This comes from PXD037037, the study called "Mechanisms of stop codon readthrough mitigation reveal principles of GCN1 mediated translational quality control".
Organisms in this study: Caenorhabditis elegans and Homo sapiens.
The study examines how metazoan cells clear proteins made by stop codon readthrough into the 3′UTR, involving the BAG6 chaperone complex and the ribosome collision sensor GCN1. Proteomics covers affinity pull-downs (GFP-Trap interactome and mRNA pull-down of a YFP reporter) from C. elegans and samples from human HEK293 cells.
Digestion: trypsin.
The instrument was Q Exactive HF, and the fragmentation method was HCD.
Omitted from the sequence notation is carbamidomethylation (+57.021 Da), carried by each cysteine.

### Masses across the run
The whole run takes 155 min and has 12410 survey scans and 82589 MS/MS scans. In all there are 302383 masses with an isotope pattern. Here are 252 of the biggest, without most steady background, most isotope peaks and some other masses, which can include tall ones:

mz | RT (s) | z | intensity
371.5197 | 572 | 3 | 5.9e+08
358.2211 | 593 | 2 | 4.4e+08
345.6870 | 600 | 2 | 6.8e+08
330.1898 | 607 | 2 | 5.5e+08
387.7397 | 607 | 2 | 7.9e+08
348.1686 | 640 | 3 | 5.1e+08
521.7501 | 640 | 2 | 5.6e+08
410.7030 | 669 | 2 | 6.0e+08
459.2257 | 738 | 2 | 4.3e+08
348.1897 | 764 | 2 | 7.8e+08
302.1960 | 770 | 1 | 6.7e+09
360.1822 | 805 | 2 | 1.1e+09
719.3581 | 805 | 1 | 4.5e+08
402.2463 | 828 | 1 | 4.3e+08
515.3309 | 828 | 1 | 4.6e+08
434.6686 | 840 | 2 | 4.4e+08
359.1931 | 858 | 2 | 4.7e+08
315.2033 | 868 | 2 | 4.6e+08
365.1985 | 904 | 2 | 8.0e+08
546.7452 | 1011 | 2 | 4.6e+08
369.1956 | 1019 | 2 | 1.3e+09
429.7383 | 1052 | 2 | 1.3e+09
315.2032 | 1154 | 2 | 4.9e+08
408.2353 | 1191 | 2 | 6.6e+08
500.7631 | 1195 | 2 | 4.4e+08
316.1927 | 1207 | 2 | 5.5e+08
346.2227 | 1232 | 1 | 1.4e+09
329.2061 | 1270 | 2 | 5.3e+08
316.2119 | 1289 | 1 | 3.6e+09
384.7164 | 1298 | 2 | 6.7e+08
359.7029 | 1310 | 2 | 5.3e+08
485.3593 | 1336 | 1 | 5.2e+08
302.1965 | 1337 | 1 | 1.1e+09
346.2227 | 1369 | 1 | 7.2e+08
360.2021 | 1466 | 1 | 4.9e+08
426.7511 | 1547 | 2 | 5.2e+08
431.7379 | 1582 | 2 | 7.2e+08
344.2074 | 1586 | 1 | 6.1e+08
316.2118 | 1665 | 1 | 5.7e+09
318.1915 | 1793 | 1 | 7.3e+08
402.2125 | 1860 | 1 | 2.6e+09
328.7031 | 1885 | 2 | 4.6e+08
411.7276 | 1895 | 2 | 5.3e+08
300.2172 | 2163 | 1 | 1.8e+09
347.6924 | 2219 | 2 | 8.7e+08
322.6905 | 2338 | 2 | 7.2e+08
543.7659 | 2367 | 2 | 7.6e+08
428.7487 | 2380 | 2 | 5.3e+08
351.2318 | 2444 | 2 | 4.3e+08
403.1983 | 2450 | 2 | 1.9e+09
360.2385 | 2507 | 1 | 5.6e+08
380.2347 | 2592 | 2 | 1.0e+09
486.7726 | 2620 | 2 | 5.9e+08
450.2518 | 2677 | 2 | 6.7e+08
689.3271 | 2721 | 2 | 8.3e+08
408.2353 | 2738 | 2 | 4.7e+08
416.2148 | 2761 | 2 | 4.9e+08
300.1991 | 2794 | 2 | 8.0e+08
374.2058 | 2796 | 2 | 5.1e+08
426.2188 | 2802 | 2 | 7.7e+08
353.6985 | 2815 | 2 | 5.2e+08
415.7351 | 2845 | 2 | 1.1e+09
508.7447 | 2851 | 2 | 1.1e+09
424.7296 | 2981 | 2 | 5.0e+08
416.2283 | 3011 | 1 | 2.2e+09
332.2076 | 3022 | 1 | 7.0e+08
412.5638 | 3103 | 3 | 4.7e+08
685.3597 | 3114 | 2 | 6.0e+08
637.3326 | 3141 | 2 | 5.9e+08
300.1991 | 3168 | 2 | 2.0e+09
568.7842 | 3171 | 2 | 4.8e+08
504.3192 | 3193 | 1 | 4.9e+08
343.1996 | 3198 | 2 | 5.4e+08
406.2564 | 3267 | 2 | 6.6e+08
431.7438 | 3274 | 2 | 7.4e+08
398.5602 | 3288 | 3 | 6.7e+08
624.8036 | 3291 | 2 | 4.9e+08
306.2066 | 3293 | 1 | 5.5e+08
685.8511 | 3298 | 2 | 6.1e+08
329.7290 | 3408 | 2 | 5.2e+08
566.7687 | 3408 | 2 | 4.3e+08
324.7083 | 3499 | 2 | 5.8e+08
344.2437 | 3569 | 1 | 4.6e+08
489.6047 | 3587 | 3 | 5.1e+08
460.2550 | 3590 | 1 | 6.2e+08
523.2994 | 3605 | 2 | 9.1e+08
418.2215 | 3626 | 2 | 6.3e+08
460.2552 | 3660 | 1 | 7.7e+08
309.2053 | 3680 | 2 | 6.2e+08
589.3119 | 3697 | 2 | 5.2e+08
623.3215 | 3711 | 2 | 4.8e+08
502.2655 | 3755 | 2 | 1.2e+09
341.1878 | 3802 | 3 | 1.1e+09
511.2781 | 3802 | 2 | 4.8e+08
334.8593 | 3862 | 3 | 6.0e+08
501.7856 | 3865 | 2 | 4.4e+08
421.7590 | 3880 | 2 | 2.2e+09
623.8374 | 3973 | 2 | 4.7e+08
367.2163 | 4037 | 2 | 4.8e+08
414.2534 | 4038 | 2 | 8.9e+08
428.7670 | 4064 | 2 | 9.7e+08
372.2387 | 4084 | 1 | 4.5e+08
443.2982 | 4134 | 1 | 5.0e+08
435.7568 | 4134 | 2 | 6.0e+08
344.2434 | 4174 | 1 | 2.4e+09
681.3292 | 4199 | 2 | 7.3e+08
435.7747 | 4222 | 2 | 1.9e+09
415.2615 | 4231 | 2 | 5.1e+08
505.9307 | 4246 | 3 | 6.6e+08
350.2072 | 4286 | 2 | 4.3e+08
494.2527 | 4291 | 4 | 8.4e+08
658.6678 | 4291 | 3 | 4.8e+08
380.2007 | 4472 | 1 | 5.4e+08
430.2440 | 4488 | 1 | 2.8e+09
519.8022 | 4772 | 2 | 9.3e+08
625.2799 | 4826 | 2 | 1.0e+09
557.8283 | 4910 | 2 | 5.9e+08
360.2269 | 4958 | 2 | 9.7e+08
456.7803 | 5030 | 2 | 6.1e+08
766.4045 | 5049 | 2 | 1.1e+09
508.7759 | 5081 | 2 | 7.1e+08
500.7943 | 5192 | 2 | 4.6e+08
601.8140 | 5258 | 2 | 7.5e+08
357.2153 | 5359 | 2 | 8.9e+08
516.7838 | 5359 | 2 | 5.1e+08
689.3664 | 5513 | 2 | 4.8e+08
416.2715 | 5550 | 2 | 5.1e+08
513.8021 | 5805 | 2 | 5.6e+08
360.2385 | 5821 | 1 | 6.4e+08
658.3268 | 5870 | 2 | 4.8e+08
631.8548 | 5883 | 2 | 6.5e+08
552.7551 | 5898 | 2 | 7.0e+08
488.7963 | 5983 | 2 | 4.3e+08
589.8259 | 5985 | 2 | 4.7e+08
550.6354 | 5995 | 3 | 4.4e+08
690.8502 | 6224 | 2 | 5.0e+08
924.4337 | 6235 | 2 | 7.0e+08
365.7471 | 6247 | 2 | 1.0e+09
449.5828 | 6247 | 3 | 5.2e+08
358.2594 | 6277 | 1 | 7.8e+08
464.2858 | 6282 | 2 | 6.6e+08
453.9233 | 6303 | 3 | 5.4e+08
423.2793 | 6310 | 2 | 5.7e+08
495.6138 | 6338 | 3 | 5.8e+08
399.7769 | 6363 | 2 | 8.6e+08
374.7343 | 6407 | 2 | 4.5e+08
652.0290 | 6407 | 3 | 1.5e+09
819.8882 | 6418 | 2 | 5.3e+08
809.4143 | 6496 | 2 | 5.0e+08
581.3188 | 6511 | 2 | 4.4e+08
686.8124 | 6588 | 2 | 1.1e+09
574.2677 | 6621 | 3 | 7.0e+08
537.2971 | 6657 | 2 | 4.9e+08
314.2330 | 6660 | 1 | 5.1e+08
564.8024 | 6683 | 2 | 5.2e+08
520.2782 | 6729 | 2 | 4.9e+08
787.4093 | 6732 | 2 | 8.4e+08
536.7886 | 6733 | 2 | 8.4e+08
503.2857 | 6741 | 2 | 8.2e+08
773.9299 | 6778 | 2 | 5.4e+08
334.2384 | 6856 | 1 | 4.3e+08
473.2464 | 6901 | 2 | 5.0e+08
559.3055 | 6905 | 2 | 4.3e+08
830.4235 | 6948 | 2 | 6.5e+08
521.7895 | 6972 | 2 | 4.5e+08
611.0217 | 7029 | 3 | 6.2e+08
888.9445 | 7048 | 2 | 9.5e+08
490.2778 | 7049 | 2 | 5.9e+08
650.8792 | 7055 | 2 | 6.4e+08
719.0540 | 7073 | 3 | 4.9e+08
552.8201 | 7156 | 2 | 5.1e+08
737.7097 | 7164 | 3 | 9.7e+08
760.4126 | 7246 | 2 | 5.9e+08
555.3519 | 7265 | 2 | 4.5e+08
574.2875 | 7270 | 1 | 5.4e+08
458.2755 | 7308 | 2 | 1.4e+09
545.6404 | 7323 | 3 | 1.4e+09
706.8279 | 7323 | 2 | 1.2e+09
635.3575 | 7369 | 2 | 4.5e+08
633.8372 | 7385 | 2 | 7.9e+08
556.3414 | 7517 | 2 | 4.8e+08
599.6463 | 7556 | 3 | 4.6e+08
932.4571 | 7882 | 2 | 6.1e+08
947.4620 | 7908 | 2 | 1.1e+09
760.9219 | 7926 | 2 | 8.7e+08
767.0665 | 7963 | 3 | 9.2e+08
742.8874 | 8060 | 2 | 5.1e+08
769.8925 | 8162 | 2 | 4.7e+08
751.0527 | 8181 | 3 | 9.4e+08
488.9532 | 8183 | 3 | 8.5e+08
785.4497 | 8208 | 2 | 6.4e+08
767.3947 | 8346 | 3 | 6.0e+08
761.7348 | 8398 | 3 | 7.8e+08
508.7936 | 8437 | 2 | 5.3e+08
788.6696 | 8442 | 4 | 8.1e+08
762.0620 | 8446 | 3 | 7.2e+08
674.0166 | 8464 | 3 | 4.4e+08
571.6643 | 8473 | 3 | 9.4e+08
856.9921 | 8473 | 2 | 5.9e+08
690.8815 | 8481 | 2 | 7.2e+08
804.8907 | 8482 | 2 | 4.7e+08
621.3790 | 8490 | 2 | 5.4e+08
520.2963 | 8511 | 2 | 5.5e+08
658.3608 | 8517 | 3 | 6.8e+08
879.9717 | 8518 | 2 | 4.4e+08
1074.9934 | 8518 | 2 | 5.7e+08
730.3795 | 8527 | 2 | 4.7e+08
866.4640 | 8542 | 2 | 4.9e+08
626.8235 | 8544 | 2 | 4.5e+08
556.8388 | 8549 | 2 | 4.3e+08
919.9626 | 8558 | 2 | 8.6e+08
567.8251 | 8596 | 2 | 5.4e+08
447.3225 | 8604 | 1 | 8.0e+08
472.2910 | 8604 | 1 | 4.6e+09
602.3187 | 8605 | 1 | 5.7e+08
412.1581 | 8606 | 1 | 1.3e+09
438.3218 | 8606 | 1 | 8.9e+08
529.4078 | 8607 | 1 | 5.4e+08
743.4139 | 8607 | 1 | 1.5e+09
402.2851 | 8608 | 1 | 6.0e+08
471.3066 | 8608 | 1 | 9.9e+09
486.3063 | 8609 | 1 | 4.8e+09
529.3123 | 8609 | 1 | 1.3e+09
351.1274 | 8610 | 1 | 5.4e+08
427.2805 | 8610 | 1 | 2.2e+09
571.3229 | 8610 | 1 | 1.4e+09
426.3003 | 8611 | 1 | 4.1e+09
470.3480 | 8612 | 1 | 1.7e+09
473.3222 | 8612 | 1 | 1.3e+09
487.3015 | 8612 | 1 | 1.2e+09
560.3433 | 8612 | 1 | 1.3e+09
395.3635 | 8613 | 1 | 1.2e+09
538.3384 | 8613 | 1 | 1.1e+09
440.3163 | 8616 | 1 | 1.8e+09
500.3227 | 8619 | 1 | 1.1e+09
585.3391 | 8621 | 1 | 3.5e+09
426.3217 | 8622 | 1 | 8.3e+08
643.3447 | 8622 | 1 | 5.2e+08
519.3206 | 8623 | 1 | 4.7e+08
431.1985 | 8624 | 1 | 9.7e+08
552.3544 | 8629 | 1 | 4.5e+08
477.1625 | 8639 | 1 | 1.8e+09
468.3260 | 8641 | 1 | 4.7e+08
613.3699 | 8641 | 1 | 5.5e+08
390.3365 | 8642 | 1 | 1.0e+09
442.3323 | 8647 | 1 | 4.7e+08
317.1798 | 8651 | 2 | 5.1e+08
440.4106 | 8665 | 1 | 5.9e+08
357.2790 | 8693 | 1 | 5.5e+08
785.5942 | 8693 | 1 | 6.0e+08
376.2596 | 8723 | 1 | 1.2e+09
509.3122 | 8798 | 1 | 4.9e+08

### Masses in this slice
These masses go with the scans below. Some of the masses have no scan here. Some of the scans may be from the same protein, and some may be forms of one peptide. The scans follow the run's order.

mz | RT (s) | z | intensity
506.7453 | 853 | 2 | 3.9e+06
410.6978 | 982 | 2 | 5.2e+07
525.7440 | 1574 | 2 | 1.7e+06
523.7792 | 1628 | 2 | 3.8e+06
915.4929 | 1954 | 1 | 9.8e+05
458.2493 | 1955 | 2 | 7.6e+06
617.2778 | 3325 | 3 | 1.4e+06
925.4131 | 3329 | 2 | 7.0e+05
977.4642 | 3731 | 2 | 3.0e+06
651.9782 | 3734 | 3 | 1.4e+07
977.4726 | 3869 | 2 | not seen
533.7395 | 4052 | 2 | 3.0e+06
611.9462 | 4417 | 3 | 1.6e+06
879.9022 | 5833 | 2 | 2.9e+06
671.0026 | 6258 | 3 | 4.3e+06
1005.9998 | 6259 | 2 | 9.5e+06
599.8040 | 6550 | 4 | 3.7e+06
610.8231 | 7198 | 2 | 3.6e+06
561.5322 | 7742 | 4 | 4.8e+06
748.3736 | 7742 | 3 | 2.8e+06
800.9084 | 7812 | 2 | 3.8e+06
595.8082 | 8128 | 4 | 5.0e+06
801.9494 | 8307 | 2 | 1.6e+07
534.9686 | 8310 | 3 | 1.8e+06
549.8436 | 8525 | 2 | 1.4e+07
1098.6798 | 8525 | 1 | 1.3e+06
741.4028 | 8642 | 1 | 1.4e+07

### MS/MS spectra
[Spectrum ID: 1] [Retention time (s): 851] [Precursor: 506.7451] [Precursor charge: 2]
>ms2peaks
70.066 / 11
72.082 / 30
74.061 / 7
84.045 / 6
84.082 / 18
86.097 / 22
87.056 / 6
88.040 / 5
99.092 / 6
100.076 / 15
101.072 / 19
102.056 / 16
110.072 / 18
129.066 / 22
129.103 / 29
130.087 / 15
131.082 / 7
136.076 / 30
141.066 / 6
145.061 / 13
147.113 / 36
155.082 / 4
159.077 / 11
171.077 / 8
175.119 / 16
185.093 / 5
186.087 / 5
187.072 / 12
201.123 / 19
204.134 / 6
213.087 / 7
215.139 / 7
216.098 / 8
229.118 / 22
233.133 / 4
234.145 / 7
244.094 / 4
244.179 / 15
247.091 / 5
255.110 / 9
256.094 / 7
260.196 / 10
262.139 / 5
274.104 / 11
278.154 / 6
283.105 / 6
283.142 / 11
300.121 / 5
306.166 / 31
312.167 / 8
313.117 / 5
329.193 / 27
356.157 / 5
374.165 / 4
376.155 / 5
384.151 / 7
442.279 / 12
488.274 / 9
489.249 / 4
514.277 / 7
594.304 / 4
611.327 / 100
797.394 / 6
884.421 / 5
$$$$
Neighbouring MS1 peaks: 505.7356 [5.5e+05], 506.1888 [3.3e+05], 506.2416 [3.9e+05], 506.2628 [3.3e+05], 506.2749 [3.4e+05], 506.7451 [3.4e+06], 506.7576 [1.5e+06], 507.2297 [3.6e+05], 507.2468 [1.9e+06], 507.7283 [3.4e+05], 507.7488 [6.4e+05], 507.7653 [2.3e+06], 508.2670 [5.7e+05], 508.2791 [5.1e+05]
Ranking:
  GASGEPGQPGR (confident, 99%)
Source protein: Nematode cuticle collagen N-terminal domain-containing protein (col-124, Q9NAR3)
Fragment annotation: y1 175.12; y3 329.19; y5 514.28; y6 611.33; y6²⁺ 306.17; y8 797.39; y9 884.42; b2 129.07; b3 216.10; y3-NH3 312.17; y6-NH3 594.30; b4-H2O 255.11; b5-H2O 384.15; a2 101.07; SGE-H2O internal 256.09; SGE internal 274.10; PGQ internal 283.14; immonium P 70.07; immonium E-H2O 84.05; immonium E 102.06

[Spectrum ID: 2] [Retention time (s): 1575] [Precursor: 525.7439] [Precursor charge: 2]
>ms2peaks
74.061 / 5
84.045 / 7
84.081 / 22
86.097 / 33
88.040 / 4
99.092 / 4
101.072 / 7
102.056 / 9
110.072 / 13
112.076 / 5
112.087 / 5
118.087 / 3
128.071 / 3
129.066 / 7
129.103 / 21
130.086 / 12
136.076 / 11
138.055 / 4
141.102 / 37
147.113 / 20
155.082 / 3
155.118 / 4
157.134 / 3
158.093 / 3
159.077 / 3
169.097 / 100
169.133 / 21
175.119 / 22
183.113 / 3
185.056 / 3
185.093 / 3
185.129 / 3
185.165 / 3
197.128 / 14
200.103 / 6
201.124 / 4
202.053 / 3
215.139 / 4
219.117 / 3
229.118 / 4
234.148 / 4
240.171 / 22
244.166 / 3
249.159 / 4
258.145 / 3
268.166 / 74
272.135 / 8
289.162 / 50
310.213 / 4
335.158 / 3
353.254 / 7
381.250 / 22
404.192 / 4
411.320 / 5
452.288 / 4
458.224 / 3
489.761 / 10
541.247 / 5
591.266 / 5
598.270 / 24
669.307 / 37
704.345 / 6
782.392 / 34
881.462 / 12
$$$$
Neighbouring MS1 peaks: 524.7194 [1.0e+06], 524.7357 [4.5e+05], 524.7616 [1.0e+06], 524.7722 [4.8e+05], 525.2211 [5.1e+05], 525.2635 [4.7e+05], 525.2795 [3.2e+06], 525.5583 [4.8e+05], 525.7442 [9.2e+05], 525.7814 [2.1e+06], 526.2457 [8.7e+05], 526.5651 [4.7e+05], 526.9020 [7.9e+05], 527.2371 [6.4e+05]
Ranking:
  AGAM(+15.99)LDEAEK (probable, 90%)
Source protein: Calponin-homology (CH) domain-containing protein (plst-1, U4PMA7)
Fragment annotation: y1 147.11; y5 591.27; y6 704.35; b2 129.07; b3 200.10; y1-H2O 129.10; y1-NH3 130.09; y2-H2O 258.15; y4-H2O 458.22; a2 101.07; immonium E-H2O 84.05; immonium K-NH3 84.08; immonium L/I 86.10; immonium D 88.04; immonium E 102.06

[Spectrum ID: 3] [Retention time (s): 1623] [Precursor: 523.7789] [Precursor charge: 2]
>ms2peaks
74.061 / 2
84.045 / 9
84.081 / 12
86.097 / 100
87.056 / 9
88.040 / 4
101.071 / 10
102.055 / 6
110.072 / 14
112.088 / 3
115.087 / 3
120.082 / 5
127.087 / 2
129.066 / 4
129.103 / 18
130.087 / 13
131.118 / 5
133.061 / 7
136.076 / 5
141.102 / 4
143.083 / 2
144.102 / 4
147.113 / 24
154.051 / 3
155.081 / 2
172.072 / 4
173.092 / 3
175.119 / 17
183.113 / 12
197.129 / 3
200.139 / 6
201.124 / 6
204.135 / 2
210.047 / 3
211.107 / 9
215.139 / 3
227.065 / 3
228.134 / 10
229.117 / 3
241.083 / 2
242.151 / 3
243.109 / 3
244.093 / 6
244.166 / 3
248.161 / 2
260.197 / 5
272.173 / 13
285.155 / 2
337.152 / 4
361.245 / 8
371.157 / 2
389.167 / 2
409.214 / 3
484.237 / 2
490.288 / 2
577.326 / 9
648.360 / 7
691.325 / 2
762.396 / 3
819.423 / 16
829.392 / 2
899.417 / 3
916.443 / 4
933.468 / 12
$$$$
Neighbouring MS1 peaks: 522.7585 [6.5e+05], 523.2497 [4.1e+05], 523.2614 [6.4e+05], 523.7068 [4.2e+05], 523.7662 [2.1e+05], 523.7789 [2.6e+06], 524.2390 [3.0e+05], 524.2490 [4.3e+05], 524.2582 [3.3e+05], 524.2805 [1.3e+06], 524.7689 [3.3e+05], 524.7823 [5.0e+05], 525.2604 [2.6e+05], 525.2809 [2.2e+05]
Ranking:
  INGNASETIK (confident, 99%)
Source protein: RRM domain-containing protein (sqd-1, Q4W5P0)
Fragment annotation: y1 147.11; y2 260.20; y3 361.25; y4 490.29; y5 577.33; y6 648.36; y7 762.40; y8 819.42; y9 933.47; b2 228.13; b3 285.16; y1-H2O 129.10; y1-NH3 130.09; y9-NH3 916.44; b2-NH3 211.11; a2 200.14; NG internal 172.07; TI-H2O internal 197.13; TI internal 215.14; GNA internal 243.11; ASET internal 389.17; immonium T 74.06; immonium E-H2O 84.05; immonium K-NH3 84.08; immonium L/I 86.10; immonium N 87.06; immonium E 102.06

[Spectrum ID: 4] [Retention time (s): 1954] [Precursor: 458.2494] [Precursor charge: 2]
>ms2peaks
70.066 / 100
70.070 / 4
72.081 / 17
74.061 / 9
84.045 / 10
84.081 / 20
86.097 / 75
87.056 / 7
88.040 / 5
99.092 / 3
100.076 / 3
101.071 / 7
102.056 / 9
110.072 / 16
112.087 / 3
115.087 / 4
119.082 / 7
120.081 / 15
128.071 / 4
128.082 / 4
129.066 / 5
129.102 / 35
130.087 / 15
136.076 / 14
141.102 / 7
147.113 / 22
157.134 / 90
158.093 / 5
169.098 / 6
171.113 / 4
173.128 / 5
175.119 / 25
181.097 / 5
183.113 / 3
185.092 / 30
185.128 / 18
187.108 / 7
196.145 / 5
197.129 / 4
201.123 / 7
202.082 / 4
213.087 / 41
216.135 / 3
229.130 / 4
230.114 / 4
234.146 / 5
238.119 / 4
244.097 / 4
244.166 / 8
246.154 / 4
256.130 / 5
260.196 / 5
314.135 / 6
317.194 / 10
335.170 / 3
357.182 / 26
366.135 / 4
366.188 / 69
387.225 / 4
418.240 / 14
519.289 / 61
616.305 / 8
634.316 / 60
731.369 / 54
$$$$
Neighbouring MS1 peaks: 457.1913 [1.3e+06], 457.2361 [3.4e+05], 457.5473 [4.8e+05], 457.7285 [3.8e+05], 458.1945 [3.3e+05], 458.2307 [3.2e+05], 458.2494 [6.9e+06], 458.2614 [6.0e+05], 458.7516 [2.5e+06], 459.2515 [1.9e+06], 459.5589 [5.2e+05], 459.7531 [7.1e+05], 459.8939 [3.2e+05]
Ranking:
  AIPDTTAAR (confident, 99%)
Source protein: Importin N-terminal domain-containing protein (imb-1, Q9BIB8)
Fragment annotation: y1 175.12; y2 246.15; y3 317.19; y4 418.24; y5 519.29; y6 634.32; y7 731.37; y7²⁺ 366.19; b2 185.13; y1-NH3 158.09; y2-NH3 229.13; y6-H2O 616.31; y7-H2O²⁺ 357.18; a2 157.13; PD-CO internal 185.09; PD internal 213.09; PDT internal 314.14; immonium P 70.07; immonium T 74.06; immonium L/I 86.10; immonium D 88.04; immonium R-NH3 112.09

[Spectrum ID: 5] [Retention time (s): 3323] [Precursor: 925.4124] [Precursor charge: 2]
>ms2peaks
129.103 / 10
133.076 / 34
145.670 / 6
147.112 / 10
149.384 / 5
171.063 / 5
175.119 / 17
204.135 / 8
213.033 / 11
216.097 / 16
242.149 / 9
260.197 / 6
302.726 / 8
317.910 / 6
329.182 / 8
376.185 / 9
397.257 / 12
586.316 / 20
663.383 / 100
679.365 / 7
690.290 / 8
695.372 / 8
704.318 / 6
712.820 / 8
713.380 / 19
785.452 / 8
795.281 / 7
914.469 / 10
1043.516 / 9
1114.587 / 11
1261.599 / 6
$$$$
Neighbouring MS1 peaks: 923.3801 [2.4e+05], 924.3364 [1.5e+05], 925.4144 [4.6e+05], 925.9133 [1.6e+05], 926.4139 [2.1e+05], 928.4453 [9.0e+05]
Ranking:
  EDSEQM(+15.99)AEESSTLHLK (probable, 90%)
Source protein: Pre-mRNA-processing factor 17 (prp-17, O44729)
Fragment annotation: y1 147.11; y2 260.20; y3 397.26; y7 785.45; y10 1114.59; y11 1261.60; y1-H2O 129.10

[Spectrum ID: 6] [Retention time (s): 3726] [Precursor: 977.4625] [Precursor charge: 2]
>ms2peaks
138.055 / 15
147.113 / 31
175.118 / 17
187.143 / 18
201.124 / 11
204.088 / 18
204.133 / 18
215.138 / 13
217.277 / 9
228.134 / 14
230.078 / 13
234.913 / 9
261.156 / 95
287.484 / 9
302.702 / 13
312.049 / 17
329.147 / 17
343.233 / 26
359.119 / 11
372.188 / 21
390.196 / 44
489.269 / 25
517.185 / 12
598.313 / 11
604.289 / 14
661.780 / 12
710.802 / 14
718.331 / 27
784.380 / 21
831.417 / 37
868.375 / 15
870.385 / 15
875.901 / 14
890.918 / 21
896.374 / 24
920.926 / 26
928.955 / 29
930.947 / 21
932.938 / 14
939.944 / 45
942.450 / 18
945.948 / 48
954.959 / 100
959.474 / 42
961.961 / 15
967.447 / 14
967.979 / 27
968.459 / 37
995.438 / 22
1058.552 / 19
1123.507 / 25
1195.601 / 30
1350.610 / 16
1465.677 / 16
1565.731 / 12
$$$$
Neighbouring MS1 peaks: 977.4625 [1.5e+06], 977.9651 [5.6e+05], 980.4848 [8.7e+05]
Ranking:
  ITGDNEEHVQLNDVEGGK (confident, 99%)
Source protein: Serine incorporator (CELE_R11H6.2, O45719)
Fragment annotation: y1 147.11; y2 204.13; y3 261.16; y4 390.20; y5 489.27; y6 604.29; y7 718.33; y8 831.42; y9 959.47; y10 1058.55; y11 1195.60; y11²⁺ 598.31; y14²⁺ 784.38; y16²⁺ 870.39; y17²⁺ 920.93; b2 215.14; b8 896.37; b9 995.44; b10 1123.51; b12 1350.61; b13 1465.68; b16²⁺ 875.90; y4-H2O 372.19; y9-NH3 942.45; a2 187.14; a8 868.38; a9 967.45; prec-H2O²⁺ 968.46; VQ internal 228.13; DN internal 230.08; NDV internal 329.15; DNE internal 359.12

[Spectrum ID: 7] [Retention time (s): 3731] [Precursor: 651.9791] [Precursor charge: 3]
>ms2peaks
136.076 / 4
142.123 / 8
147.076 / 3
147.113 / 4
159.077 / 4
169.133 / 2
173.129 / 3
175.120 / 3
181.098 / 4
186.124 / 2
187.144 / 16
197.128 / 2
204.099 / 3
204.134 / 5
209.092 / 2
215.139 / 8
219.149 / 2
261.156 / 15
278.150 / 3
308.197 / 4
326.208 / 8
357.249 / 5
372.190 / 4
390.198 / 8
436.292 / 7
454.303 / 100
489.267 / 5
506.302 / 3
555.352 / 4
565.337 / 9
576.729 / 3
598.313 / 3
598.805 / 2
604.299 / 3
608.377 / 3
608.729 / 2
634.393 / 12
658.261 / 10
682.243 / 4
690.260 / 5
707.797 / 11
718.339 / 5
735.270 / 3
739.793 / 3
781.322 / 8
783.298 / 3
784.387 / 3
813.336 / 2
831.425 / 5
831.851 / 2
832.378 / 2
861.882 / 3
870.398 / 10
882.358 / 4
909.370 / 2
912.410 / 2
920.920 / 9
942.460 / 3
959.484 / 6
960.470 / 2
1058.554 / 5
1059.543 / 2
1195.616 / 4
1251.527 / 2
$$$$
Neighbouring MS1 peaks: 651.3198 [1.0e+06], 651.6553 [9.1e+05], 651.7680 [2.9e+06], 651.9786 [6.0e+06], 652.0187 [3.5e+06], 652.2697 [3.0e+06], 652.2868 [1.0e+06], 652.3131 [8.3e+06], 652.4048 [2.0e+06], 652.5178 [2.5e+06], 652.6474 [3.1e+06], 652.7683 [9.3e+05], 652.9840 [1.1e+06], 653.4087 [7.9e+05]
The same neutral mass as scan 6, in a different charge state and at about the same time. The peaks in common include scan 6's y7, y8, y9, y10, y11, y11²⁺, y16²⁺ and y17²⁺.
Ranking:
  ITGDNEEHVQLNDVEGGK (confident, 99%)
Source protein: Serine incorporator (CELE_R11H6.2, O45719)
Fragment annotation: y1 147.11; y2 204.13; y3 261.16; y4 390.20; y5 489.27; y6 604.30; y7 718.34; y8 831.43; y9 959.48; y10 1058.55; y11 1195.62; y11²⁺ 598.31; y16²⁺ 870.40; y17²⁺ 920.92; b2 215.14; y2-H2O 186.12; y4-H2O 372.19; y9-NH3 942.46; y16-NH3²⁺ 861.88; y17-NH3²⁺ 912.41; b2-H2O 197.13; a2 187.14

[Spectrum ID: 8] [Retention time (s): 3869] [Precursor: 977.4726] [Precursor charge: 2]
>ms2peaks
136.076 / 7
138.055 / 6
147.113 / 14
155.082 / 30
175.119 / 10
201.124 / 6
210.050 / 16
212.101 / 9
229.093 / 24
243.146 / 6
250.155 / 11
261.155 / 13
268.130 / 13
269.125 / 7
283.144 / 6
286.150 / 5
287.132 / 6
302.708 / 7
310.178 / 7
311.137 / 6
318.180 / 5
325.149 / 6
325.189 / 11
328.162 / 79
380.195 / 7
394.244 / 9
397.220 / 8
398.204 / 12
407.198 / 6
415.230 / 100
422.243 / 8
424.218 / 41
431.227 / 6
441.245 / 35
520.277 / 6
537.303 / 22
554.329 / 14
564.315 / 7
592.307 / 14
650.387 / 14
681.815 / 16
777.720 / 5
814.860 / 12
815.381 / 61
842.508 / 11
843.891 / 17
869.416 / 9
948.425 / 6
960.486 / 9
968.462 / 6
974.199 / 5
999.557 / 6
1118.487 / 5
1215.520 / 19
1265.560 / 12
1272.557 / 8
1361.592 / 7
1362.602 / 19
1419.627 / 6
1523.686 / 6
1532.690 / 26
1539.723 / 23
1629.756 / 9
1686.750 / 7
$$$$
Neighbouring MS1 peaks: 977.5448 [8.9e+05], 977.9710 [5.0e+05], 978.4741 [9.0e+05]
Ranking:
  GPLGPP(+15.99)GPP(+15.99)GPEGPNGEPGNK (likely, 70%)
Source protein: Nematode cuticle collagen N-terminal domain-containing protein (col-124, Q9NAR3), if the peptide is right
Fragment annotation: y1 147.11; y2 261.16; y3 318.18; y4 415.23; y9 869.42; y13 1265.56; y14 1362.60; y14²⁺ 681.82; y15 1419.63; y16 1532.69; y17 1629.76; y17²⁺ 815.38; y18 1686.75; y18²⁺ 843.89; b2 155.08; b4 325.19; b5 422.24; b7 592.31; b17 1539.72; y2-H2O 243.15; y4-H2O 397.22; y4-NH3 398.20; b3-H2O 250.16; a5 394.24; a7 564.32; prec-H2O²⁺ 968.46; PN internal 212.10; GPP(+15.99) internal 268.13; GPN internal 269.13; GPP(+15.99)G internal 325.15

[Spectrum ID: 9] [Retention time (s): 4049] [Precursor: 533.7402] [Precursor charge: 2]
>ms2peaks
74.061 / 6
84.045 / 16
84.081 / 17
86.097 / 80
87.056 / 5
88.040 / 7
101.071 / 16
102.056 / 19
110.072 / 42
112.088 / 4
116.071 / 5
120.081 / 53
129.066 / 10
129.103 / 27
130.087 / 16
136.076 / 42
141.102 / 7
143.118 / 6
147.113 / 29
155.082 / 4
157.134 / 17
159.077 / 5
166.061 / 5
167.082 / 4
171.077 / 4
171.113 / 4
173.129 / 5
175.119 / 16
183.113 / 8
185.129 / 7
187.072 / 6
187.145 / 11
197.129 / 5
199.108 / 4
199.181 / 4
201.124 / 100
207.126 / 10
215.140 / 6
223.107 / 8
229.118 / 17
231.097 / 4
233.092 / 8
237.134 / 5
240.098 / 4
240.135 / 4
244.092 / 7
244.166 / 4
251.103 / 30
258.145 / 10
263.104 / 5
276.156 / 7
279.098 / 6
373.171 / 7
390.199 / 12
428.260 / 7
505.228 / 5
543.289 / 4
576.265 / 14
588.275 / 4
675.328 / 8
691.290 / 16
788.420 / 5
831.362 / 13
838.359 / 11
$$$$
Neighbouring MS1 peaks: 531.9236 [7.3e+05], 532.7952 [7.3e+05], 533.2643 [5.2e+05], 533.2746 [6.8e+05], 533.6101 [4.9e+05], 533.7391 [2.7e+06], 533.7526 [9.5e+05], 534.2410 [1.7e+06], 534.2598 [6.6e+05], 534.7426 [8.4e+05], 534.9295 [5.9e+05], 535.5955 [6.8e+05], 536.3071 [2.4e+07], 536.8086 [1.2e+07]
Ranking:
  DLFDADNEK (confident, 99%)
Source protein: DnaJ homolog subfamily C member 2 (dnj-11, Q94216)
Fragment annotation: y1 147.11; y2 276.16; y3 390.20; y4 505.23; y5 576.27; y6 691.29; y7 838.36; b2 229.12; y1-H2O 129.10; y1-NH3 130.09; y2-H2O 258.15; y3-NH3 373.17; a1 88.04; a2 201.12; DA-CO internal 159.08; DA internal 187.07; NE internal 244.09; FD internal 263.10; immonium E-H2O 84.05; immonium K-NH3 84.08; immonium L/I 86.10; immonium N 87.06; immonium E 102.06; immonium F 120.08

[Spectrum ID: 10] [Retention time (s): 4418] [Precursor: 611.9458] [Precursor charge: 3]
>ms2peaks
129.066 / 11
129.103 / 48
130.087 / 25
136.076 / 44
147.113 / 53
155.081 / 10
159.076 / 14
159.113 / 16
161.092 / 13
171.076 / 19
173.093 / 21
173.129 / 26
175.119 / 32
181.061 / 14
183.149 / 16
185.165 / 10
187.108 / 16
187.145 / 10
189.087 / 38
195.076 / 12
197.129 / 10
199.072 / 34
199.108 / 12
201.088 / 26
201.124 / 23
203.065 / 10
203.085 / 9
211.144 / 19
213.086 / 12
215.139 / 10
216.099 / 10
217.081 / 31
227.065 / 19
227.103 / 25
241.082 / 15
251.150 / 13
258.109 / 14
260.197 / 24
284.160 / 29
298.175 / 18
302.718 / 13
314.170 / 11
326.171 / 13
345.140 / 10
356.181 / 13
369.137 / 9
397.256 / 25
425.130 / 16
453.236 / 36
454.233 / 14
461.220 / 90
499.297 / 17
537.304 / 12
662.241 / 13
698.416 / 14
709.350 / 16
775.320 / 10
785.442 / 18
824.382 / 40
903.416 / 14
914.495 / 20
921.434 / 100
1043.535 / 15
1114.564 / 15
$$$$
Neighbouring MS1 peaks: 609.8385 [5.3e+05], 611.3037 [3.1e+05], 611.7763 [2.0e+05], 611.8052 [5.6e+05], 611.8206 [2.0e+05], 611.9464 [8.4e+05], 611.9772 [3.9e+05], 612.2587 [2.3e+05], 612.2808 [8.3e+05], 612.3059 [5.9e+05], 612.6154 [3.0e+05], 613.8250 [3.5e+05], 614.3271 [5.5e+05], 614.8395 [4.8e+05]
Against scan 5, the neutral mass is about 15.99 Da lighter. Recurring here: that scan's y1, y2, y3, y7 and y10.
Ranking:
  EDSEQMAEESSTLHLK (confident, 99%)
Source protein: Pre-mRNA-processing factor 17 (prp-17, O44729)
Fragment annotation: y1 147.11; y2 260.20; y3 397.26; y6 698.42; y7 785.44; y8 914.50; y9 1043.54; y10 1114.56; y1-H2O 129.10; y1-NH3 130.09; b2-H2O 227.07; a2 217.08

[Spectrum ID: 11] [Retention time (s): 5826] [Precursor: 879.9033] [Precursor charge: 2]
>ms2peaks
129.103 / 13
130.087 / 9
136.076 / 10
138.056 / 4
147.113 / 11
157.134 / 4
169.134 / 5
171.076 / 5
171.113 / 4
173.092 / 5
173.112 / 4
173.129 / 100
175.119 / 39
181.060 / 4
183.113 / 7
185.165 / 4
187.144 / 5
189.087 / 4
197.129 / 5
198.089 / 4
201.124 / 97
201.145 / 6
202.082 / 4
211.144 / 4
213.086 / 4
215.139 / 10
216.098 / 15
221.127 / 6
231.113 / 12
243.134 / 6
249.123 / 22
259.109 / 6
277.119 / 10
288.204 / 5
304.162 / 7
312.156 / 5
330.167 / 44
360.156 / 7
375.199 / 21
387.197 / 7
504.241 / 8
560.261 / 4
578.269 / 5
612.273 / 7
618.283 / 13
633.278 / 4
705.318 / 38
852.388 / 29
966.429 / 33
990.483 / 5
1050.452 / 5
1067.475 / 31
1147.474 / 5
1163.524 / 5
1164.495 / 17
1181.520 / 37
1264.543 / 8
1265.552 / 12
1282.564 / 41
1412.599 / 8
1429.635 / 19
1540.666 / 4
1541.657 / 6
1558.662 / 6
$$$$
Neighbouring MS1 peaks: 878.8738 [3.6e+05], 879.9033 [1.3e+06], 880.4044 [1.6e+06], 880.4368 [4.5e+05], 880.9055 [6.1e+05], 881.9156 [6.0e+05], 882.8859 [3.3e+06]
Ranking:
  SLEFTNTNFSNEAER (confident, 99%)
Source protein: Importin N-terminal domain-containing protein (imb-1, Q9BIB8)
Fragment annotation: y1 175.12; y2 304.16; y3 375.20; y4 504.24; y5 618.28; y6 705.32; y7 852.39; y8 966.43; y9 1067.48; y10 1181.52; y11 1282.56; y12 1429.64; b2 201.12; b3 330.17; y9-NH3 1050.45; y10-NH3 1164.50; y11-NH3 1265.55; y11-NH3²⁺ 633.28; y12-NH3 1412.60; y13-H2O 1540.67; y13-NH3 1541.66; b2-H2O 183.11; b3-H2O 312.16; a2 173.13; TN-H2O internal 198.09; SN internal 202.08; LE-CO internal 215.14; TN internal 216.10; FT-CO internal 221.13; FT-H2O internal 231.11; LE internal 243.13; FT internal 249.12; EF-H2O internal 259.11; EF internal 277.12

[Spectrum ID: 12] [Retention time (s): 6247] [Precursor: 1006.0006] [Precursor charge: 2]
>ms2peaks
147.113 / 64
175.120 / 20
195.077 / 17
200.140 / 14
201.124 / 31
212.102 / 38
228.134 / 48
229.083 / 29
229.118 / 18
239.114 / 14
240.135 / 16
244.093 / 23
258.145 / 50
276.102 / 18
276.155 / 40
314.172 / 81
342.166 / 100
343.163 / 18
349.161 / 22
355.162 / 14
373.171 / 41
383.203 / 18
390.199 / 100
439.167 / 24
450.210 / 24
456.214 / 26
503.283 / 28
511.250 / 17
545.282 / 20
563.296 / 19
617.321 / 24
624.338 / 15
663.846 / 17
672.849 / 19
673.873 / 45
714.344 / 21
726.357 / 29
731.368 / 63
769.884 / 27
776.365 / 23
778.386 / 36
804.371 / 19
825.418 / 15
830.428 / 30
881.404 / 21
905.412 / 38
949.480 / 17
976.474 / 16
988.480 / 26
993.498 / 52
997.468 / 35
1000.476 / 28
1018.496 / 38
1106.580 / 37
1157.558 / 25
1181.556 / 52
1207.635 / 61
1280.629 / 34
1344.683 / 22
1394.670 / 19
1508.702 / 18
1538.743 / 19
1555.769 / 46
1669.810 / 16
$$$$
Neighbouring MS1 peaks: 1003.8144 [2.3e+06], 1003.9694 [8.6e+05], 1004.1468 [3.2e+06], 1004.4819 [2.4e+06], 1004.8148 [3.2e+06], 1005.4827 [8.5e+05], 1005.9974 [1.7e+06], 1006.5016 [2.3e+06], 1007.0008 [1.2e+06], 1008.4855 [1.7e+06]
Ranking:
  (+42.01)-ADINPNHTIYVNNLNEK (confident, 99%)
Source protein: RRM domain-containing protein (rnp-3, Q21323)
Fragment annotation: y1 147.11; y2 276.16; y3 390.20; y4 503.28; y5 617.32; y6 731.37; y7 830.43; y8 993.50; y9 1106.58; y10 1207.64; y11 1344.68; y11²⁺ 672.85; y13 1555.77; y13²⁺ 778.39; y14 1669.81; y16²⁺ 949.48; b2 229.08; b3 342.17; b4 456.21; b7 804.37; b8 905.41; b9 1018.50; b10 1181.56; b11 1280.63; b12 1394.67; b13 1508.70; y2-H2O 258.15; y3-NH3 373.17; y6-NH3 714.34; y8-NH3 976.47; y9-NH3²⁺ 545.28; y11-H2O²⁺ 663.85; y13-NH3 1538.74; y13-NH3²⁺ 769.88; b9-H2O 1000.48; a3 314.17; a7 776.37; prec-NH3²⁺ 997.47; IN-CO internal 200.14; DI-CO internal 201.12; NP internal 212.10; IN internal 228.13; DI internal 229.12; HT internal 239.11; NE internal 244.09; DIN internal 343.16; PNH internal 349.16; PNHT internal 450.21; PNHTI internal 563.30; PNHTIY internal 726.36

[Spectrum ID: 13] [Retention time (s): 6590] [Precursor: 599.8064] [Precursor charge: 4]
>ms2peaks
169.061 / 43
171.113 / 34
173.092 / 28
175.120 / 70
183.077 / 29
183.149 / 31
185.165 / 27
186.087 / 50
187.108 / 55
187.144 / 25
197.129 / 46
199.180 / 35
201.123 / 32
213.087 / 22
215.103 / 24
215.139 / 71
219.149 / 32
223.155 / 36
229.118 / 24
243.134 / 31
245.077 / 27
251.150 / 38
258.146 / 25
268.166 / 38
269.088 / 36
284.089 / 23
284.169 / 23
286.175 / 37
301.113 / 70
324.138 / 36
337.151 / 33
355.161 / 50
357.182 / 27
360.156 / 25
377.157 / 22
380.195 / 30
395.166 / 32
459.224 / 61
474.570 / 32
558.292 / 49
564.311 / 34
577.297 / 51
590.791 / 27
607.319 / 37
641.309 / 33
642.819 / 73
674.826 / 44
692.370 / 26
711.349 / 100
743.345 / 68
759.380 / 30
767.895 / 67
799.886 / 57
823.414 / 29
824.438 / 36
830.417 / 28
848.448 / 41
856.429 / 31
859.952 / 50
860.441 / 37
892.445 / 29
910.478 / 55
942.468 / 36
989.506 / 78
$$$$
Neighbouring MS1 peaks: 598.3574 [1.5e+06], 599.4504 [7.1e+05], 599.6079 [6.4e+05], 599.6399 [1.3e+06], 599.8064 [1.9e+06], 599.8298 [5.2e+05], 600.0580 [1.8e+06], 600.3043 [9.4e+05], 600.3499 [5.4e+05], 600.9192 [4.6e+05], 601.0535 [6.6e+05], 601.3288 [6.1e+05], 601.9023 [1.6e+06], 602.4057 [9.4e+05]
Ranking:
  ANDVLTAIIHGM(+15.99)RPEESSANVR (probable, 90%)
Source protein: Importin N-terminal domain-containing protein (imb-1, Q9BIB8)
Fragment annotation: y1 175.12; y13²⁺ 743.35; y14²⁺ 799.89; y15²⁺ 856.43; y17²⁺ 942.47; b2 186.09; b3 301.11; y13-CH4SO²⁺ 711.35; b2-NH3 169.06; b3-NH3 284.09

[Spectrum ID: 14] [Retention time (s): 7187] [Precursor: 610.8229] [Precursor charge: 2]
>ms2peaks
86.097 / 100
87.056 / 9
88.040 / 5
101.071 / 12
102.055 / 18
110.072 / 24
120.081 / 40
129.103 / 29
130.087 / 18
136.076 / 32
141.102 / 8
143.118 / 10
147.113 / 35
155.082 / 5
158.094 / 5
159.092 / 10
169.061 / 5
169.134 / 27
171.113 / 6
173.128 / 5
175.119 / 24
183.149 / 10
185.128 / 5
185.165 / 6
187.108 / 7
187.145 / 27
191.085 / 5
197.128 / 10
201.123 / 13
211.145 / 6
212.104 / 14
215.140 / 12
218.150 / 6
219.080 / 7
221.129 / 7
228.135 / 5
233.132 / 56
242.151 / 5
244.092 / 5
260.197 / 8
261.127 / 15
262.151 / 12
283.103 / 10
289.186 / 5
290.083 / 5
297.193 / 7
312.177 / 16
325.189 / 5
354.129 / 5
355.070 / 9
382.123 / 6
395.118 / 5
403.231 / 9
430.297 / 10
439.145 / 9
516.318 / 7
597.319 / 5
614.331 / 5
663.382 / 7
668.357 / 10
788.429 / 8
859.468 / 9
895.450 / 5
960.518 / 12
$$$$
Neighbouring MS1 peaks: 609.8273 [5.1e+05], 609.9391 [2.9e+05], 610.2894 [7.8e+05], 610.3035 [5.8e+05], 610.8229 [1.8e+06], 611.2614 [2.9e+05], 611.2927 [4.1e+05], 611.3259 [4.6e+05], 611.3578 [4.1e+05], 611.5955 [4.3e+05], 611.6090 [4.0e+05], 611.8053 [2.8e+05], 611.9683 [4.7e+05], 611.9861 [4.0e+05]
Ranking:
  M(+15.99)ITAGWDGLIK (confident, 99%)
Source protein: Pre-mRNA-processing factor 17 (prp-17, O44729)
Fragment annotation: y1 147.11; y2 260.20; y7 788.43; y8 859.47; y9 960.52; b2 261.13; y1-H2O 129.10; y1-NH3 130.09; b2-CH4SO 197.13; a2 233.13; immonium L/I 86.10; immonium D 88.04; immonium W 159.09

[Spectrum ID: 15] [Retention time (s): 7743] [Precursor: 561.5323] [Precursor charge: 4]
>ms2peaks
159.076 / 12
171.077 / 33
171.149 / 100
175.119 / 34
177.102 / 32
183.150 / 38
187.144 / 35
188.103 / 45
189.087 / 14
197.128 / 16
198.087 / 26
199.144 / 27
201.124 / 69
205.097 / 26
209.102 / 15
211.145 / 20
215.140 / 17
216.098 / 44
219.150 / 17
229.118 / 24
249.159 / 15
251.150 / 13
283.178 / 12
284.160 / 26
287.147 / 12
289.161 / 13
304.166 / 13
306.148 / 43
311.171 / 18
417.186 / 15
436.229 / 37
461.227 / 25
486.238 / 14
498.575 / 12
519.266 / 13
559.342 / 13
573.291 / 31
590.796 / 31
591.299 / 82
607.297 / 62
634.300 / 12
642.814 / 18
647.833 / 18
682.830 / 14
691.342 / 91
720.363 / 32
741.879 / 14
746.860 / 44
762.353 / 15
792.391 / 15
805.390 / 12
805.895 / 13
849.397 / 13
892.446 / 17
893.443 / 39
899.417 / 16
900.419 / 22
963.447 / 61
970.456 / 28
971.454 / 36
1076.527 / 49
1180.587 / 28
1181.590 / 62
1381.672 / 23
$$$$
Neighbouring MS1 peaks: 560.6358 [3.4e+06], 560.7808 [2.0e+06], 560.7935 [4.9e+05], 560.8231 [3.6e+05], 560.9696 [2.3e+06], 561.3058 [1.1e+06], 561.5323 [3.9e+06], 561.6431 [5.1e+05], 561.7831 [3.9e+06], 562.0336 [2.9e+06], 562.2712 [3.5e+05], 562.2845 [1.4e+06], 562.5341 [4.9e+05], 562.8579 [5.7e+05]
Ranking:
  NTLTGFVEPAHLNEFHFNR (confident, 99%)
Source protein: Pre-mRNA-processing factor 17 (prp-17, O44729)
Fragment annotation: y1 175.12; y2 289.16; y3 436.23; y4 573.29; y4²⁺ 287.15; y5 720.36; y6 849.40; y7 963.45; y8 1076.53; y9²⁺ 607.30; y10²⁺ 642.81; y11 1381.67; y11²⁺ 691.34; y11³⁺ 461.23; y13²⁺ 805.39; b2 216.10; y10-NH3²⁺ 634.30; y11-NH3²⁺ 682.83; y12-H2O²⁺ 746.86; b2-H2O 198.09; b3-H2O 311.17; a2 188.10; GFV internal 304.17; y13²⁺ iso1 805.90

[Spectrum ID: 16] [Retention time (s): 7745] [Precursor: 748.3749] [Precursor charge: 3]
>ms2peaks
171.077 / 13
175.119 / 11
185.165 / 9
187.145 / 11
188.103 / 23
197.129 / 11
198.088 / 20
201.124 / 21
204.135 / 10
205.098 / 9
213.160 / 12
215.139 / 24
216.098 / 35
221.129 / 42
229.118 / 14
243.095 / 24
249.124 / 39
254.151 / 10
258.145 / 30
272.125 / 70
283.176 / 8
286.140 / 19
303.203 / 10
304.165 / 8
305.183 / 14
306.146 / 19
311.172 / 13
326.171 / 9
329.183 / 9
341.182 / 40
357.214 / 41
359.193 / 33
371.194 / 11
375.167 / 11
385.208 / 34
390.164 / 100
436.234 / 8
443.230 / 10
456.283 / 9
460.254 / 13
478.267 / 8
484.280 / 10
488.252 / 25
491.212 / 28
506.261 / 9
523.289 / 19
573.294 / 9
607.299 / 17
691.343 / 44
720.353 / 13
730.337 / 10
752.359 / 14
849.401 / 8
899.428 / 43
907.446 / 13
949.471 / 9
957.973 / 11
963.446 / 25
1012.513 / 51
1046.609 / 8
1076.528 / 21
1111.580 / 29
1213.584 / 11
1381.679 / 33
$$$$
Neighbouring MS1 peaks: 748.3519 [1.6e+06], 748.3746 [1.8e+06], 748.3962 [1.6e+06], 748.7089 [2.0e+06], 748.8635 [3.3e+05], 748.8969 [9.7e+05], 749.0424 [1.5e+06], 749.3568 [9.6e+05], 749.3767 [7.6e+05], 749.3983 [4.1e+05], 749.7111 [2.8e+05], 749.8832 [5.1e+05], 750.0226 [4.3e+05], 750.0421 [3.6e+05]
Same neutral mass as scan 15, in a different charge state and at about the same time. The peaks in common include scan 15's y4, y5, y6, y7, y8, y9²⁺, y11 and y11²⁺.
Ranking:
  NTLTGFVEPAHLNEFHFNR (confident, 99%)
Source protein: Pre-mRNA-processing factor 17 (prp-17, O44729)
Fragment annotation: y1 175.12; y3 436.23; y4 573.29; y5 720.35; y6 849.40; y7 963.45; y8 1076.53; y9 1213.58; y9²⁺ 607.30; y11 1381.68; y11²⁺ 691.34; y15²⁺ 907.45; y16²⁺ 957.97; b2 216.10; b3 329.18; b2-H2O 198.09; b3-H2O 311.17; b10-H2O 1012.51; a2 188.10; GFV internal 304.17; TGF internal 306.15; VEP internal 326.17

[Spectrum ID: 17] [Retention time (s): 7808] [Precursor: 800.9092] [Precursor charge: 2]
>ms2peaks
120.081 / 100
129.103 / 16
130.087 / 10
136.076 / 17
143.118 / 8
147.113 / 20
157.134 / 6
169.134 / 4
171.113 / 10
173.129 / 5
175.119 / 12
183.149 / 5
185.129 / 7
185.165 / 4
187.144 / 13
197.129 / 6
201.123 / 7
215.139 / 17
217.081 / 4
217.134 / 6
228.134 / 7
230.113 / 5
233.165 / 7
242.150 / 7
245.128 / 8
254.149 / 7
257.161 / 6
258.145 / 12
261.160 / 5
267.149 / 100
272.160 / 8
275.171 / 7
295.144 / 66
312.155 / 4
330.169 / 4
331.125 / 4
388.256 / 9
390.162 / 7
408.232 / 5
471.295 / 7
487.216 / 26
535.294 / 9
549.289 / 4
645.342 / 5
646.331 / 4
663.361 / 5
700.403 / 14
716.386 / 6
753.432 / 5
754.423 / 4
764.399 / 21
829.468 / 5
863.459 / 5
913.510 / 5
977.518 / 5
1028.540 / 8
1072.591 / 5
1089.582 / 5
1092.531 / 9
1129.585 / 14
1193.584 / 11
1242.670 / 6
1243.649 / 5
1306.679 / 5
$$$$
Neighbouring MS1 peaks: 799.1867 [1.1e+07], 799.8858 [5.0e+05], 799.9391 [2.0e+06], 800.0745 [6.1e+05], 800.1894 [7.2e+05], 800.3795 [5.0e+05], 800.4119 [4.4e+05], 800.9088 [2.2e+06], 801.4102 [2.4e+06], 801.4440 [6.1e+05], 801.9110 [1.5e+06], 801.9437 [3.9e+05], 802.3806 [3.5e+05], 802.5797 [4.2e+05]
Ranking:
  FFLTDNVTQM(+15.99)LQK (confident, 99%)
Source protein: Importin N-terminal domain-containing protein (imb-1, Q9BIB8)
Fragment annotation: y1 147.11; y2 275.17; y3 388.26; y4 535.29; y5 663.36; y6 764.40; y7 863.46; y8 977.52; y9 1092.53; y10 1193.58; y11 1306.68; b2 295.14; b3 408.23; y1-H2O 129.10; y1-NH3 130.09; y2-H2O 257.16; y2-NH3 258.15; y4-CH4SO 471.30; y5-NH3 646.33; y6-CH4SO 700.40; y8-CH4SO 913.51; y9-CH4SO 1028.54; y10-CH4SO 1129.59; y11-CH4SO 1242.67; a2 267.15; VT-CO internal 173.13; LT-CO internal 187.14; LT-H2O internal 197.13; VT internal 201.12; LT internal 215.14; TD internal 217.08; TQ internal 230.11; FL-CO internal 233.17; LQ internal 242.15; FL internal 261.16; LTD-H2O internal 312.16; LTD internal 330.17; TDN internal 331.13; immonium F 120.08

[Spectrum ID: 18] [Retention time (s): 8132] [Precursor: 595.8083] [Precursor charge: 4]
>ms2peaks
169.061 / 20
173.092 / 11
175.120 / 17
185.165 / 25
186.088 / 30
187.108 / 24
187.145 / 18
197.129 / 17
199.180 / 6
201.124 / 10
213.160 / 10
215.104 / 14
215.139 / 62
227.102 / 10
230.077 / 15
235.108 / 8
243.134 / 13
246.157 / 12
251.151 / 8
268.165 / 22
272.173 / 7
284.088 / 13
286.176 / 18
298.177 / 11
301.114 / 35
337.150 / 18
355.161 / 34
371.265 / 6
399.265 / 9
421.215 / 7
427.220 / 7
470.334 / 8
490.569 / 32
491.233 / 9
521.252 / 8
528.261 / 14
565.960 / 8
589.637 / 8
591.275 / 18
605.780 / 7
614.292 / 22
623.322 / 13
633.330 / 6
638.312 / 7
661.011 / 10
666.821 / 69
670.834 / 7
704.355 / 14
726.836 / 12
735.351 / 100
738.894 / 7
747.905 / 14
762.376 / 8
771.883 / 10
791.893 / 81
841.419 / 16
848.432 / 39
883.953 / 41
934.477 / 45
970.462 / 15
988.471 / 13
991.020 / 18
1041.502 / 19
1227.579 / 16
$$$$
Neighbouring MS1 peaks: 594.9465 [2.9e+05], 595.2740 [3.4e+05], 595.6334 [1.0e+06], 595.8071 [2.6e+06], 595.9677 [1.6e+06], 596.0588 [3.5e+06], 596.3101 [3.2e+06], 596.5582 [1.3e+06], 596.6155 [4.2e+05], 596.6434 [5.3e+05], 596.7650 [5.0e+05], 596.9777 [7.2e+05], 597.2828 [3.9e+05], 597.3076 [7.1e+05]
Compared with scan 13, this peptide measures about 15.99 Da lighter. Shared peaks include that scan's b2, b3 and y1. Shifted by that mass, divided by the ion's charge: that scan's y13²⁺ to 735.35, y14²⁺ to 791.89, y15²⁺ to 848.43, y17²⁺ to 934.48.
Ranking:
  ANDVLTAIIHGMRPEESSANVR (confident, 99%)
Source protein: Importin N-terminal domain-containing protein (imb-1, Q9BIB8)
Fragment annotation: y1 175.12; y6 633.33; y7 762.38; y9 988.47; y11²⁺ 638.31; y12²⁺ 666.82; y13²⁺ 735.35; y13³⁺ 490.57; y14²⁺ 791.89; y14³⁺ 528.26; y15²⁺ 848.43; y15³⁺ 565.96; y16²⁺ 883.95; y16³⁺ 589.64; y17²⁺ 934.48; y17³⁺ 623.32; y18²⁺ 991.02; y18³⁺ 661.01; b2 186.09; b3 301.11; y9-H2O 970.46; y13-NH3²⁺ 726.84; b2-NH3 169.06; b3-NH3 284.09; TA internal 173.09; VL-CO internal 185.17; DV-CO internal 187.11; LT-CO internal 187.15; LT-H2O internal 197.13; VL internal 213.16; DV internal 215.10; LT internal 215.14; PE internal 227.10; ND internal 230.08; IH internal 251.15; LTA-H2O internal 268.17; LTA internal 286.18

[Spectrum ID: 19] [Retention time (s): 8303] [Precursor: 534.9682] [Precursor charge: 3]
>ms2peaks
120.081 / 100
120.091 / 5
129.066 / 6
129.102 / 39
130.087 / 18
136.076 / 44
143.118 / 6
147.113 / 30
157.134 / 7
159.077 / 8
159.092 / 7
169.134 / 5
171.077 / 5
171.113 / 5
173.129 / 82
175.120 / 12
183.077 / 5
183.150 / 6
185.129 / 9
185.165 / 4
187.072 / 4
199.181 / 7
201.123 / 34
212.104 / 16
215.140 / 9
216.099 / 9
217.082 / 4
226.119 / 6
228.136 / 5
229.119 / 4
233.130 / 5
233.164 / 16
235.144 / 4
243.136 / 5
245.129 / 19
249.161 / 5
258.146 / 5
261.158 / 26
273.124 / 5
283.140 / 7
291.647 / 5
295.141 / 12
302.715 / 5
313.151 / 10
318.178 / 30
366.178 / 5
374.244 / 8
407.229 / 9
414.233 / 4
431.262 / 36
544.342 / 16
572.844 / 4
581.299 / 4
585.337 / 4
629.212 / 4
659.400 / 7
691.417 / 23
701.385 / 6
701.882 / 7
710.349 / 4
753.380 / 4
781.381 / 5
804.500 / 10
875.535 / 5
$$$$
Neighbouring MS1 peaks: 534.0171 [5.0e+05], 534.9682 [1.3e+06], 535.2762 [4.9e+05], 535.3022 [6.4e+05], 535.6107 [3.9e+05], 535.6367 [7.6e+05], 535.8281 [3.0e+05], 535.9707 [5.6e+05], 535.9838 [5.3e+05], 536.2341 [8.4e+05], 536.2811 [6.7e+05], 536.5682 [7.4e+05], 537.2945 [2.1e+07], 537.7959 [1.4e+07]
Ranking:
  SLTNPNTAIFLIGNK (confident, 99%)
Source protein: Ras-related protein Rab-14 (rab-14, Q93874)
Fragment annotation: y1 147.11; y2 261.16; y3 318.18; y4 431.26; y5 544.34; y6 691.42; y7 804.50; y8 875.54; y13²⁺ 701.88; b2 201.12; y1-H2O 129.10; y1-NH3 130.09; y4-NH3 414.23; y11-H2O²⁺ 585.34; b7-H2O 710.35; b8-H2O 781.38; a2 173.13; IG-CO internal 143.12; AI-CO internal 157.13; IG internal 171.11; AI internal 185.13; NP internal 212.10; LT internal 215.14; TN internal 216.10; TNP-H2O internal 295.14; TNP internal 313.15; IFL internal 374.24; immonium F 120.08

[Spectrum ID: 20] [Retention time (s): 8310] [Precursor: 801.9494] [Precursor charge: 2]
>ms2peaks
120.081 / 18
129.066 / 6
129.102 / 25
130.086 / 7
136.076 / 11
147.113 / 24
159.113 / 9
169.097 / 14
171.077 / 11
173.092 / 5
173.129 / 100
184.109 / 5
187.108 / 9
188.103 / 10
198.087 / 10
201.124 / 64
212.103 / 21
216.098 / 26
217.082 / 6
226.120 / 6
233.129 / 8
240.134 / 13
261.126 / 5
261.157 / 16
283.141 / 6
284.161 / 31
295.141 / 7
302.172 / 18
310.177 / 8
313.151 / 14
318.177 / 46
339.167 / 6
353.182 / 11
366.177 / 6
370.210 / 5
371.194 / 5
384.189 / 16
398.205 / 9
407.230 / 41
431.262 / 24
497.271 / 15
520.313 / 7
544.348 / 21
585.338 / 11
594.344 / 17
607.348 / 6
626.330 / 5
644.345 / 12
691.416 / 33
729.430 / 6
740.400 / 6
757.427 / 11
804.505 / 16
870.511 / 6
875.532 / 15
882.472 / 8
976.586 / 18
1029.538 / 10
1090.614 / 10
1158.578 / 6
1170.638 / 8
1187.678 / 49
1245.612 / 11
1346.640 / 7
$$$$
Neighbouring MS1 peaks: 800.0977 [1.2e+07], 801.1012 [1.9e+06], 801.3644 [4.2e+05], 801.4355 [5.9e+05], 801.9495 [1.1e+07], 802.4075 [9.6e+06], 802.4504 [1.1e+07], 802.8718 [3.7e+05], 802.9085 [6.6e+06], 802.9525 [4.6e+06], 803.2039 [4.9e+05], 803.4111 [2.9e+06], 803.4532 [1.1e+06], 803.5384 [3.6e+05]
The same neutral mass as scan 19, at another charge and at about the same time. Shared peaks include that scan's y1, y2, y3, y4, y5, y6, y7 and y8.
Ranking:
  SLTNPNTAIFLIGNK (confident, 99%)
Source protein: Ras-related protein Rab-14 (rab-14, Q93874)
Fragment annotation: y1 147.11; y2 261.16; y3 318.18; y4 431.26; y5 544.35; y6 691.42; y7 804.51; y8 875.53; y9 976.59; y10 1090.61; y11 1187.68; y11²⁺ 594.34; b2 201.12; b3 302.17; y1-H2O 129.10; y1-NH3 130.09; y11-H2O²⁺ 585.34; b3-H2O 284.16; b4-H2O 398.21; a2 173.13; TA internal 173.09; NP-CO internal 184.11; TN-CO internal 188.10; TN-H2O internal 198.09; NP internal 212.10; TN internal 216.10; TNP-H2O internal 295.14; TNP internal 313.15; PNTA internal 384.19; PNTAI internal 497.27; PNTAIF internal 644.35; immonium F 120.08
Probable co-eluting peptide: VSATSEFFQSLPYK [z=2] - b2 187.11; y2 310.18; y3 407.23; y4 520.31; y5 607.35; y7 882.47; y8 1029.54; y9 1158.58; y10 1245.61

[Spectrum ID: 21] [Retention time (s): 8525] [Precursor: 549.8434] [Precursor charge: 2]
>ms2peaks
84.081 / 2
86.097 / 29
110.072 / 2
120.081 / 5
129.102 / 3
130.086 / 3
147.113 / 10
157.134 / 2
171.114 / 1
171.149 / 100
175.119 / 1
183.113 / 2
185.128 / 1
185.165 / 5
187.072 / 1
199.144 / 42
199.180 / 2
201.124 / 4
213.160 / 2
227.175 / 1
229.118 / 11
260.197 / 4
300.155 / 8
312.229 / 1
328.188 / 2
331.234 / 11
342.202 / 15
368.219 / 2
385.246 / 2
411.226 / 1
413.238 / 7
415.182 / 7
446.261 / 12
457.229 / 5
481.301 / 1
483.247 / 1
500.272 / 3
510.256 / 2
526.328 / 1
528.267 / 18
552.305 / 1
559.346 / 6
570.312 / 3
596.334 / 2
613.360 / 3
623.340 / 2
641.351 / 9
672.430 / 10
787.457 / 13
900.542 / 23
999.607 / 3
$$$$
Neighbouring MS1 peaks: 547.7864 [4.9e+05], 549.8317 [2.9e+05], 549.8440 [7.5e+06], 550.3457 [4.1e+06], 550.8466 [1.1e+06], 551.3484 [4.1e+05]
Ranking:
  VVLDLIDAIK (confident, 99%)
Source protein: Calponin-homology (CH) domain-containing protein (plst-1, U4PMA7)
Fragment annotation: y1 147.11; y2 260.20; y3 331.23; y4 446.26; y5 559.35; y6 672.43; y7 787.46; y8 900.54; y9 999.61; b2 199.14; b3 312.23; y1-H2O 129.10; y1-NH3 130.09; a2 171.15; AI-CO internal 157.13; AI internal 185.13; VL-CO internal 185.17; DA internal 187.07; LI-CO internal 199.18; LD-CO internal 201.12; VL internal 213.16; LI internal 227.18; LD internal 229.12; IDA internal 300.16; VLD internal 328.19; LDL internal 342.20; LIDA internal 413.24; DLID internal 457.23; immonium K-NH3 84.08; immonium L/I 86.10

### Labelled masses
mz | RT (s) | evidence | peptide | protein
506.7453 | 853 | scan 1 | GASGEPGQPGR | col-124
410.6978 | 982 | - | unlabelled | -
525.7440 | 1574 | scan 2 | AGAM(+15.99)LDEAEK | plst-1
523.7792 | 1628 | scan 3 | INGNASETIK | sqd-1
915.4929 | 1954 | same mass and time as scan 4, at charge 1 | AIPDTTAAR | imb-1
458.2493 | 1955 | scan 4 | AIPDTTAAR | imb-1
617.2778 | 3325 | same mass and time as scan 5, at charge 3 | EDSEQM(+15.99)AEESSTLHLK | prp-17
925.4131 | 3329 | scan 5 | EDSEQM(+15.99)AEESSTLHLK | prp-17
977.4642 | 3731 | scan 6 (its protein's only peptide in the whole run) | ITGDNEEHVQLNDVEGGK | Serine incorporator (O45719) (rests on one peptide)
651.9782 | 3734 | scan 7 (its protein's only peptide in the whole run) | ITGDNEEHVQLNDVEGGK | Serine incorporator (O45719) (rests on one peptide)
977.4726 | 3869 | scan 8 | GPLGPP(+15.99)GPP(+15.99)GPEGPNGEPGNK (uncertain) | col-124, if the peptide is right
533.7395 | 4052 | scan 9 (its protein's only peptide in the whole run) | DLFDADNEK | dnj-11 (rests on one peptide)
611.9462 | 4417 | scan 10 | EDSEQMAEESSTLHLK | prp-17
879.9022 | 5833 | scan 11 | SLEFTNTNFSNEAER | imb-1
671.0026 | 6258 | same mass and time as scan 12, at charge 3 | (+42.01)-ADINPNHTIYVNNLNEK | rnp-3
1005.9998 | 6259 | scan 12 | (+42.01)-ADINPNHTIYVNNLNEK | rnp-3
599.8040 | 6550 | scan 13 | ANDVLTAIIHGM(+15.99)RPEESSANVR | imb-1
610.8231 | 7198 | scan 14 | M(+15.99)ITAGWDGLIK | prp-17
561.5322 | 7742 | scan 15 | NTLTGFVEPAHLNEFHFNR | prp-17
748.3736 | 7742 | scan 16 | NTLTGFVEPAHLNEFHFNR | prp-17
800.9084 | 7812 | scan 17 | FFLTDNVTQM(+15.99)LQK | imb-1
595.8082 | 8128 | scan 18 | ANDVLTAIIHGMRPEESSANVR | imb-1
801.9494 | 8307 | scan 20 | SLTNPNTAIFLIGNK | rab-14
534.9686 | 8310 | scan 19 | SLTNPNTAIFLIGNK | rab-14
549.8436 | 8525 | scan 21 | VVLDLIDAIK | plst-1
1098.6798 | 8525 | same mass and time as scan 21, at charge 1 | VVLDLIDAIK | plst-1
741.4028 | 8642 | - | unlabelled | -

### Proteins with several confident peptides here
- Scans 2 and 21: 2 peptides of Calponin-homology (CH) domain-containing protein (plst-1, U4PMA7). These scans cover residues 58-67 and 278-287 of its 370 residues.
- Scans 4, 11, 13, 17 and 18: 4 peptides of Importin N-terminal domain-containing protein (imb-1, Q9BIB8). These scans cover residues 176-197, 207-221, 790-798 and 849-861 of its 896 residues.
- Scans 5, 10, 14, 15 and 16: 3 peptides of Pre-mRNA-processing factor 17 (prp-17, O44729). These scans cover residues 92-110, 216-231 and 554-564 of its 567 residues.